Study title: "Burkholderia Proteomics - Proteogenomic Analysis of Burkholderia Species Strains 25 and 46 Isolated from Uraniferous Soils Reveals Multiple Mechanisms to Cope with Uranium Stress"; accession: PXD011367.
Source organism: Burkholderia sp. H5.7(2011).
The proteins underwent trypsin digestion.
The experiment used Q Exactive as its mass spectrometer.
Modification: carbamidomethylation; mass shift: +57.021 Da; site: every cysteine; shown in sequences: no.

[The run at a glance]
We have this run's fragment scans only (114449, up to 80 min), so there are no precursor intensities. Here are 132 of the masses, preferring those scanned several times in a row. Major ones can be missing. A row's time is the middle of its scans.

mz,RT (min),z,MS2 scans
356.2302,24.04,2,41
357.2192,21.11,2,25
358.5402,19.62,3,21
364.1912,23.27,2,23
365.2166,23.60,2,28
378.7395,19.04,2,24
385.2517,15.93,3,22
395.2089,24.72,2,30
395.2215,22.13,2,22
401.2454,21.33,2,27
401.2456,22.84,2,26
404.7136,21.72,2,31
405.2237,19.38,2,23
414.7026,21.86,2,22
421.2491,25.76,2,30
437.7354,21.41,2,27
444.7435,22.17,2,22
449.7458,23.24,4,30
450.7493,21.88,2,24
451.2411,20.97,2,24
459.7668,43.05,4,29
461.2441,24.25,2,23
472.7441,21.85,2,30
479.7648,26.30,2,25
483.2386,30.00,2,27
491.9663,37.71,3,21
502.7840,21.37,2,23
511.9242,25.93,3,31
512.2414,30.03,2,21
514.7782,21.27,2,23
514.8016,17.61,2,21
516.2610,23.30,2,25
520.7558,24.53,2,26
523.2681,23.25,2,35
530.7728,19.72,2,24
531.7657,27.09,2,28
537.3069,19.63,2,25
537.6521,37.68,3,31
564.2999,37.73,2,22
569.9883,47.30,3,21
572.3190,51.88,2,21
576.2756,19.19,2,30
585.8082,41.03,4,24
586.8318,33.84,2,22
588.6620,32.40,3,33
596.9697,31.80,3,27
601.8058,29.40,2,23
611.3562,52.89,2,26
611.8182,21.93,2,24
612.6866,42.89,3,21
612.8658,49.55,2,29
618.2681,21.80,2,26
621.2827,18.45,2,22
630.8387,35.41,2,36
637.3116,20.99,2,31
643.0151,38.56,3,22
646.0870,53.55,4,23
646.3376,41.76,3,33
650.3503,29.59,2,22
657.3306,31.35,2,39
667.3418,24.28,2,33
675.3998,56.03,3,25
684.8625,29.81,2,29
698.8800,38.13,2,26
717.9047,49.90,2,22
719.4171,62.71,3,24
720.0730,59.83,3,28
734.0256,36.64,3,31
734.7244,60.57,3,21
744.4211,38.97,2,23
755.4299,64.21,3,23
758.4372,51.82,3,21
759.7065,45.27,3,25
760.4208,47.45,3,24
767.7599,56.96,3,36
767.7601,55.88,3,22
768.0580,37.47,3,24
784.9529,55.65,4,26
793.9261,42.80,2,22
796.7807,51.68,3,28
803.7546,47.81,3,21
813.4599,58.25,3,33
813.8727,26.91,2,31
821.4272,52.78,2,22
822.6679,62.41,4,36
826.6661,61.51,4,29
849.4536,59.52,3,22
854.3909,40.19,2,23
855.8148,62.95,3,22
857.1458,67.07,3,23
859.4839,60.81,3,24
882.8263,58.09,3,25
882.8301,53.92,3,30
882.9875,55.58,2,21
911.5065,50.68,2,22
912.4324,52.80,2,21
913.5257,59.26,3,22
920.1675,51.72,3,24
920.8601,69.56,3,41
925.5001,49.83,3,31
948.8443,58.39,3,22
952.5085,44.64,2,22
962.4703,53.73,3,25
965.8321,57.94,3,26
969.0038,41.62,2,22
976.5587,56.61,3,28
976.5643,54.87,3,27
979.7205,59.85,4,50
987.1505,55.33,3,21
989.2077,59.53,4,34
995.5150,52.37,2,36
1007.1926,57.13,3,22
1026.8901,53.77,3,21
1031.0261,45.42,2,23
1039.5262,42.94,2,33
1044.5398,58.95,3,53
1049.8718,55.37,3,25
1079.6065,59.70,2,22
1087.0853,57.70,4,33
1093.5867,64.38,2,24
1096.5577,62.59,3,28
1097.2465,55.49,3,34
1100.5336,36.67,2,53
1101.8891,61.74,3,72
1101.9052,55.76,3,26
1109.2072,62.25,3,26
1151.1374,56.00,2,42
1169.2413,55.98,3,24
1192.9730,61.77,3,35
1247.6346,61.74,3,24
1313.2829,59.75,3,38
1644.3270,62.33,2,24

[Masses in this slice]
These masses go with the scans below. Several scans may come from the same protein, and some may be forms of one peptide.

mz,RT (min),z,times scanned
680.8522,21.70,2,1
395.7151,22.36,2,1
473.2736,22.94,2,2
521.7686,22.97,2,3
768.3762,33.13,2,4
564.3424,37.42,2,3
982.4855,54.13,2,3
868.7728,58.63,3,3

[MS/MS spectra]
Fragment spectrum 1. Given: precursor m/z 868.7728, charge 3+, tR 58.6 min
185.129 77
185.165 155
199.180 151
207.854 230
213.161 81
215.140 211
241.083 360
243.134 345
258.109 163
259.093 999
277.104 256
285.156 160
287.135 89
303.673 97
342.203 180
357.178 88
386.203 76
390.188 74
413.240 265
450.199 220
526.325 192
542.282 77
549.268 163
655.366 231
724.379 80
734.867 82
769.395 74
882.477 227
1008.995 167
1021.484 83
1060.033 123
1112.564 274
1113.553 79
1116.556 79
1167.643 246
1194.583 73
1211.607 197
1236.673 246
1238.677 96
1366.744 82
Top candidate: LLDALENLDDVQEVYTNAVIVEE, 90%
Peak identities:
185.129 77 AL internal
185.165 155 VI-CO internal
199.180 151 a2
207.854 230 ?
213.161 81 VI internal
215.140 211 LE-CO internal
241.083 360 ?
243.134 345 LE internal
258.109 163 QE internal
259.093 999 y2-H2O
277.104 256 y2
285.156 160 NAV internal
287.135 89 TNA internal
303.673 97 ?
342.203 180 b3
357.178 88 LEN internal
386.203 76 TNAV internal
390.188 74 ?
413.240 265 b4
450.199 220 YTNA internal
526.325 192 b5
542.282 77 ?
549.268 163 ?
655.366 231 b6
724.379 80 ?
734.867 82 ?
769.395 74 ?
882.477 227 ?
1008.995 167 ?
1021.484 83 ?
1060.033 123 ?
1112.564 274 b10
1113.553 79 ?
1116.556 79 ?
1167.643 246 ?
1194.583 73 b11-NH3
1211.607 197 b11
1236.673 246 ?
1238.677 96 ?
1366.744 82 ?

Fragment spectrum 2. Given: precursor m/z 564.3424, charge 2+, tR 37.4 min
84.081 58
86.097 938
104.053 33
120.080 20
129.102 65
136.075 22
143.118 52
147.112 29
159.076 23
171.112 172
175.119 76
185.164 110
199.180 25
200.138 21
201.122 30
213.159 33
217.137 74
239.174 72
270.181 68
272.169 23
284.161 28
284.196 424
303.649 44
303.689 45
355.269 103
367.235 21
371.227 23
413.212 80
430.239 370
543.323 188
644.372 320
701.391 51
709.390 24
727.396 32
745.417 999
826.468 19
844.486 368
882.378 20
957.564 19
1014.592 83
Top candidate: LGLVTTLPSAR, 99%
Peak identities:
84.081 58 ?
86.097 938 Imm-L/I
104.053 33 ?
120.080 20 ?
129.102 65 ?
136.075 22 ?
143.118 52 a2
147.112 29 ?
159.076 23 SA internal
171.112 172 b2
175.119 76 y1
185.164 110 LV-CO internal
199.180 25 ?
200.138 21 ?
201.122 30 VT internal
213.159 33 LV internal
217.137 74 ?
239.174 72 ?
270.181 68 GLV internal
272.169 23 y5²⁺
284.161 28 ?
284.196 424 b3
303.649 44 ?
303.689 45 ?
355.269 103 ?
367.235 21 ?
371.227 23 GLVT internal
413.212 80 y4-NH3
430.239 370 y4
543.323 188 y5
644.372 320 y6
701.391 51 ?
709.390 24 ?
727.396 32 ?
745.417 999 y7
826.468 19 y8-H2O
844.486 368 y8
882.378 20 ?
957.564 19 y9
1014.592 83 y10

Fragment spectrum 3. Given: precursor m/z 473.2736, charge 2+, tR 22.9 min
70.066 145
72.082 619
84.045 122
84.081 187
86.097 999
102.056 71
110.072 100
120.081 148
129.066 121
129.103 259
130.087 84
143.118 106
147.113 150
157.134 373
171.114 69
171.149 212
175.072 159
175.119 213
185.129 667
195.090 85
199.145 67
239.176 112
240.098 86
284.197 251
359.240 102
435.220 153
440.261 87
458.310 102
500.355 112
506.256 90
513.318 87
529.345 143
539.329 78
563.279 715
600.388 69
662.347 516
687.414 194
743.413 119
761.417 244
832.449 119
Top candidate: LAVVGASGSGK, 99%
Peak identities:
70.066 145 ?
72.082 619 Imm-V
84.045 122 ?
84.081 187 Imm-K-NH3
86.097 999 Imm-L/I
102.056 71 ?
110.072 100 ?
120.081 148 ?
129.066 121 GA internal
129.103 259 y1-H2O
130.087 84 y1-NH3
143.118 106 AV-CO internal
147.113 150 y1
157.134 373 a2
171.114 69 AV internal
171.149 212 VV-CO internal
175.072 159 ?
175.119 213 ?
185.129 667 b2
195.090 85 ?
199.145 67 VV internal
239.176 112 ?
240.098 86 ?
284.197 251 b3
359.240 102 ?
435.220 153 y5
440.261 87 ?
458.310 102 ?
500.355 112 ?
506.256 90 y6
513.318 87 ?
529.345 143 ?
539.329 78 ?
563.279 715 y7
600.388 69 ?
662.347 516 y8
687.414 194 ?
743.413 119 ?
761.417 244 y9
832.449 119 y10

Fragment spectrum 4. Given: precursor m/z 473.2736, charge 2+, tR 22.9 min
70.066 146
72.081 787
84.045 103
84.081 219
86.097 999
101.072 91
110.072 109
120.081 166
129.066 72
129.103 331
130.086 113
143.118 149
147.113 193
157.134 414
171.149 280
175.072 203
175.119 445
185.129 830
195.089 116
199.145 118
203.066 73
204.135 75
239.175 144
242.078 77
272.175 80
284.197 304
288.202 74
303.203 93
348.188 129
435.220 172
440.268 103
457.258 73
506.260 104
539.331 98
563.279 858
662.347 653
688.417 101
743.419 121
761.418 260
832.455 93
Same precursor as scan 3 and at about the same time. Recurring here: that scan's b3, y1, y5, y6, y7, y8, y9 and y10.
Top candidate: LAVVGASGSGK, 99%
Peak identities:
70.066 146 ?
72.081 787 Imm-V
84.045 103 ?
84.081 219 Imm-K-NH3
86.097 999 Imm-L/I
101.072 91 GA-CO internal
110.072 109 ?
120.081 166 ?
129.066 72 GA internal
129.103 331 y1-H2O
130.086 113 y1-NH3
143.118 149 ?
147.113 193 y1
157.134 414 a2
171.149 280 VV-CO internal
175.072 203 ?
175.119 445 ?
185.129 830 b2
195.089 116 ?
199.145 118 VV internal
203.066 73 ?
204.135 75 y2
239.175 144 ?
242.078 77 ?
272.175 80 ?
284.197 304 b3
288.202 74 ?
303.203 93 ?
348.188 129 y4
435.220 172 y5
440.268 103 ?
457.258 73 ?
506.260 104 y6
539.331 98 ?
563.279 858 y7
662.347 653 y8
688.417 101 ?
743.419 121 ?
761.418 260 y9
832.455 93 y10

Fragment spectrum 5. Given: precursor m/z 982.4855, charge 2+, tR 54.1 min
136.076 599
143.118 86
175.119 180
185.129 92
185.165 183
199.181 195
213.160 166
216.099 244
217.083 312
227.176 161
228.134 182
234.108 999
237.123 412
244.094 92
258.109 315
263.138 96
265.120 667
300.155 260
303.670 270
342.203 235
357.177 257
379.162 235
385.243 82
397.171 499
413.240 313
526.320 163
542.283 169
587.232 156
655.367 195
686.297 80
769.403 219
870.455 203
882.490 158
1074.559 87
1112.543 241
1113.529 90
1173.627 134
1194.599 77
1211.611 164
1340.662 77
Relative to scan 1, this peptide measures about 640.34 Da lighter. Recurring here: that scan's b3, b4, b5, b6, b10 and b11.
Top candidate: LLDALENLDDVQEVYTN, 99%
Peak identities:
136.076 599 Imm-Y
143.118 86 ?
175.119 180 ?
185.129 92 AL internal
185.165 183 ?
199.181 195 a2
213.160 166 ?
216.099 244 y2-H2O
217.083 312 y2-NH3
227.176 161 b2
228.134 182 NL internal
234.108 999 y2
237.123 412 YT-CO internal
244.094 92 EN internal
258.109 315 QE internal
263.138 96 VY internal
265.120 667 YT internal
300.155 260 LDA internal
303.670 270 ?
342.203 235 b3
357.177 257 LEN internal
379.162 235 y3-H2O
385.243 82 a4
397.171 499 y3
413.240 313 b4
526.320 163 b5
542.283 169 ?
587.232 156 ?
655.367 195 b6
686.297 80 ?
769.403 219 b7
870.455 203 ?
882.490 158 b8
1074.559 87 ?
1112.543 241 b10
1113.529 90 ?
1173.627 134 ?
1194.599 77 b11-NH3
1211.611 164 b11
1340.662 77 ?

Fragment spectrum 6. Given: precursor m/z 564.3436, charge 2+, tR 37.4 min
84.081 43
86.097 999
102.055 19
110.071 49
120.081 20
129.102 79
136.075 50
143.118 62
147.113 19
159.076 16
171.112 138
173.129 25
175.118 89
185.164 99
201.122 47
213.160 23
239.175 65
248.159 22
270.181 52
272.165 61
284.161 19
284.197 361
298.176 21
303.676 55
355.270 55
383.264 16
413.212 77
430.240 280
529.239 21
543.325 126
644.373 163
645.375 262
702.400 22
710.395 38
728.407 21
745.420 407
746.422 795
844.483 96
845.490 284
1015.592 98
The same precursor as scan 2 and at about the same time. Recurring here: scan 2's b3, y1, y4, y5, y5²⁺, y6, y7 and y8.
Top candidate: LGLVTTLPSAR, 99%
Peak identities:
84.081 43 ?
86.097 999 Imm-L/I
102.055 19 ?
110.071 49 ?
120.081 20 ?
129.102 79 ?
136.075 50 ?
143.118 62 a2
147.113 19 ?
159.076 16 SA internal
171.112 138 b2
173.129 25 VT-CO internal
175.118 89 y1
185.164 99 LV-CO internal
201.122 47 VT internal
213.160 23 LV internal
239.175 65 ?
248.159 22 ?
270.181 52 GLV internal
272.165 61 y5²⁺
284.161 19 ?
284.197 361 b3
298.176 21 LPS internal
303.676 55 ?
355.270 55 a4
383.264 16 b4
413.212 77 y4-NH3
430.240 280 y4
529.239 21 ?
543.325 126 y5
644.373 163 y6
645.375 262 ?
702.400 22 ?
710.395 38 ?
728.407 21 ?
745.420 407 y7
746.422 795 ?
844.483 96 y8
845.490 284 ?
1015.592 98 ?

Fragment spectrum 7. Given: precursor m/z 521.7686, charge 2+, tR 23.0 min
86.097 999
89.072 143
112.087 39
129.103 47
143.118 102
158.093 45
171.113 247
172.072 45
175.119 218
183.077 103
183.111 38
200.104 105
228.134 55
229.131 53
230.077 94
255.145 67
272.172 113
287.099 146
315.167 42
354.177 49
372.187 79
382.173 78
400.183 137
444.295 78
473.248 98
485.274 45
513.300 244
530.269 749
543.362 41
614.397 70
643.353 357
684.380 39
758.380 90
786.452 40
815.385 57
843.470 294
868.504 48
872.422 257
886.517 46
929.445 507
Top candidate: LGGGDIGSNPR, 99%
Peak identities:
86.097 999 Imm-L/I
89.072 143 ?
112.087 39 Imm-R-NH3
129.103 47 ?
143.118 102 a2
158.093 45 y1-NH3
171.113 247 b2
172.072 45 GGG internal
175.119 218 y1
183.077 103 ?
183.111 38 ?
200.104 105 ?
228.134 55 b3
229.131 53 ?
230.077 94 GGD internal
255.145 67 y2-NH3
272.172 113 y2
287.099 146 GGGD internal
315.167 42 ?
354.177 49 ?
372.187 79 a5
382.173 78 b5-H2O
400.183 137 b5
444.295 78 ?
473.248 98 y4
485.274 45 ?
513.300 244 ?
530.269 749 y5
543.362 41 ?
614.397 70 ?
643.353 357 y6
684.380 39 ?
758.380 90 y7
786.452 40 ?
815.385 57 ?
843.470 294 ?
868.504 48 ?
872.422 257 y9
886.517 46 ?
929.445 507 y10
Apparently also in the isolation window: AQGGDAVVVAR/2 at m/z 521.79, with 200.104 = b2 | 444.295 = y4 | 543.362 = y5 | 614.397 = y6 | 786.452 = y8 | 843.470 = y9

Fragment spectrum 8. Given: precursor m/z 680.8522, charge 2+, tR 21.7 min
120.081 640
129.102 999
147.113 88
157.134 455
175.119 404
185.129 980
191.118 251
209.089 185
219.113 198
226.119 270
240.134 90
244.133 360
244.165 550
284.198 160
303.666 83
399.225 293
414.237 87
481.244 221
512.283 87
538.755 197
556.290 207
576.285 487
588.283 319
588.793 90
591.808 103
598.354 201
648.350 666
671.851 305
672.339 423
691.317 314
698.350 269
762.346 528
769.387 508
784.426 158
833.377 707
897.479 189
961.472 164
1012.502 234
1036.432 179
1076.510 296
Top candidate: LAVDKAADANM(+15.99)PK as its M+1 isotope, 99%
Peak identities:
120.081 640 ?
129.102 999 y1-H2O
147.113 88 y1
157.134 455 a2
175.119 404 ?
185.129 980 b2
191.118 251 ?
209.089 185 ?
219.113 198 ?
226.119 270 ?
240.134 90 ?
244.133 360 ?
244.165 550 y2
284.198 160 b3
303.666 83 ?
399.225 293 b4
414.237 87 AVDK internal
481.244 221 y9²⁺
512.283 87 y5-CH4SO
538.755 197 y10²⁺
556.290 207 y11-CH4SO²⁺
576.285 487 y5
588.283 319 y11²⁺
588.793 90 ?
591.808 103 ?
598.354 201 b6
648.350 666 precursor-CH4SO²⁺
671.851 305 ?
672.339 423 ?
691.317 314 y6
698.350 269 y7-CH4SO
762.346 528 y7
769.387 508 y8-CH4SO
784.426 158 b8
833.377 707 y8
897.479 189 y9-CH4SO
961.472 164 y9
1012.502 234 y10-CH4SO
1036.432 179 ?
1076.510 296 y10

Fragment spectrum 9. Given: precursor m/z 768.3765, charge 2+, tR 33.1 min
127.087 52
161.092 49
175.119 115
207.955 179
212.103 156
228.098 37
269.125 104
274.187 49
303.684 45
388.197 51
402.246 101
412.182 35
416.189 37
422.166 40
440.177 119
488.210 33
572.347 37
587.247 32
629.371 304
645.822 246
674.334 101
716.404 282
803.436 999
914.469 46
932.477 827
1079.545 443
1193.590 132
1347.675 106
Top candidate: STGPNFESSGGIQVR, 99%
Peak identities:
127.087 52 ?
161.092 49 a2
175.119 115 y1
207.955 179 ?
212.103 156 PN internal
228.098 37 b3-H2O
269.125 104 GPN internal
274.187 49 y2
303.684 45 ?
388.197 51 ?
402.246 101 y3
412.182 35 ?
416.189 37 GPNF internal
422.166 40 ?
440.177 119 b5-NH3
488.210 33 PNFE internal
572.347 37 y5
587.247 32 b6-NH3
629.371 304 y6
645.822 246 y12²⁺
674.334 101 y13²⁺
716.404 282 y7
803.436 999 y8
914.469 46 y9-H2O
932.477 827 y9
1079.545 443 y10
1193.590 132 y11
1347.675 106 y13

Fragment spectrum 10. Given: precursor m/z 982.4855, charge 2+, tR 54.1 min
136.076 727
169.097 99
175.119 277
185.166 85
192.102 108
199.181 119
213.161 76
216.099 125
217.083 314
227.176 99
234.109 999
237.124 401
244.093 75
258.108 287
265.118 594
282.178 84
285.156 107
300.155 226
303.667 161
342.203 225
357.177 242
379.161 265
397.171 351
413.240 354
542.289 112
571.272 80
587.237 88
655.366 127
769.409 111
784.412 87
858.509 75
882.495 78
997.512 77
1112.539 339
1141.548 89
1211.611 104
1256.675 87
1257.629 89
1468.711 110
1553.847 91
Same precursor as scan 5 and at about the same time. The peaks in common include that scan's b4, b6, b7, b8, b10, b11, y2 and y3.
Top candidate: LLDALENLDDVQEVYTN, 99%
Peak identities:
136.076 727 Imm-Y
169.097 99 ?
175.119 277 ?
185.166 85 ?
192.102 108 ?
199.181 119 a2
213.161 76 ?
216.099 125 y2-H2O
217.083 314 y2-NH3
227.176 99 b2
234.109 999 y2
237.124 401 YT-CO internal
244.093 75 EN internal
258.108 287 QE internal
265.118 594 YT internal
282.178 84 ?
285.156 107 ?
300.155 226 LDA internal
303.667 161 ?
342.203 225 b3
357.177 242 LEN internal
379.161 265 y3-H2O
397.171 351 y3
413.240 354 b4
542.289 112 ?
571.272 80 ?
587.237 88 ?
655.366 127 b6
769.409 111 b7
784.412 87 ?
858.509 75 ?
882.495 78 b8
997.512 77 b9
1112.539 339 b10
1141.548 89 ?
1211.611 104 b11
1256.675 87 ?
1257.629 89 ?
1468.711 110 b13
1553.847 91 ?

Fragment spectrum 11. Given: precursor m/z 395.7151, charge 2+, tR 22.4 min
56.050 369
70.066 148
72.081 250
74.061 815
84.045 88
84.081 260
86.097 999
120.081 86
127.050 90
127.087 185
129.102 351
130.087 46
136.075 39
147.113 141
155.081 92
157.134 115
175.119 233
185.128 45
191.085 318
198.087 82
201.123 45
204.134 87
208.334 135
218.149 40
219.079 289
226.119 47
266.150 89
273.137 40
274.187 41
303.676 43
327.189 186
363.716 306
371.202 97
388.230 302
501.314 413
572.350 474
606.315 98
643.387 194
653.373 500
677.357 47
Top candidate: M(+15.99)AAINVR, 99%
Peak identities:
56.050 369 ?
70.066 148 ?
72.081 250 Imm-V
74.061 815 ?
84.045 88 ?
84.081 260 ?
86.097 999 Imm-L/I
120.081 86 ?
127.050 90 ?
127.087 185 ?
129.102 351 ?
130.087 46 ?
136.075 39 ?
147.113 141 ?
155.081 92 b2-CH4SO
157.134 115 AI-CO internal
175.119 233 y1
185.128 45 AI internal
191.085 318 a2
198.087 82 ?
201.123 45 ?
204.134 87 ?
208.334 135 ?
218.149 40 ?
219.079 289 b2
226.119 47 b3-CH4SO
266.150 89 ?
273.137 40 ?
274.187 41 y2
303.676 43 ?
327.189 186 ?
363.716 306 precursor-CH4SO²⁺
371.202 97 y3-NH3
388.230 302 y3
501.314 413 y4
572.350 474 y5
606.315 98 ?
643.387 194 y6
653.373 500 ?
677.357 47 ?

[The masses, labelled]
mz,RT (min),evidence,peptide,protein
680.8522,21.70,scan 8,LAVDKAADANM(+15.99)PK as its M+1 isotope,Probable transcriptional regulatory protein DM43_5107 (A0AA88Z454)
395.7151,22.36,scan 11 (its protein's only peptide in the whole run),M(+15.99)AAINVR,Glutathione-dependent formaldehyde-activating enzyme family protein (A0AA89CLH4) (rests on one peptide)
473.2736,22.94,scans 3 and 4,LAVVGASGSGK,lolD
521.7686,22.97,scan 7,LGGGDIGSNPR,a variant or close relative of Probable transcriptional regulatory protein DM43_5107 (A0AA88Z454)
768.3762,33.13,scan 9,STGPNFESSGGIQVR,Uncharacterized protein (A0A105MZP1)
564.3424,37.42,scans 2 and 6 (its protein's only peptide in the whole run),LGLVTTLPSAR,Phosphatase (A0A124SN70) (rests on one peptide)
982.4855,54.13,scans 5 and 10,LLDALENLDDVQEVYTN,Probable transcriptional regulatory protein DM43_5107 (A0AA88Z454)
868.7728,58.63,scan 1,LLDALENLDDVQEVYTNAVIVEE,Probable transcriptional regulatory protein DM43_5107 (A0AA88Z454)

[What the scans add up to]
- Scans 1, 5, 7, 8 and 10: 4 peptides of Probable transcriptional regulatory protein DM43_5107 (DM43_5107, A0AA88Z454, Burkholderia cepacia) or of its close relatives.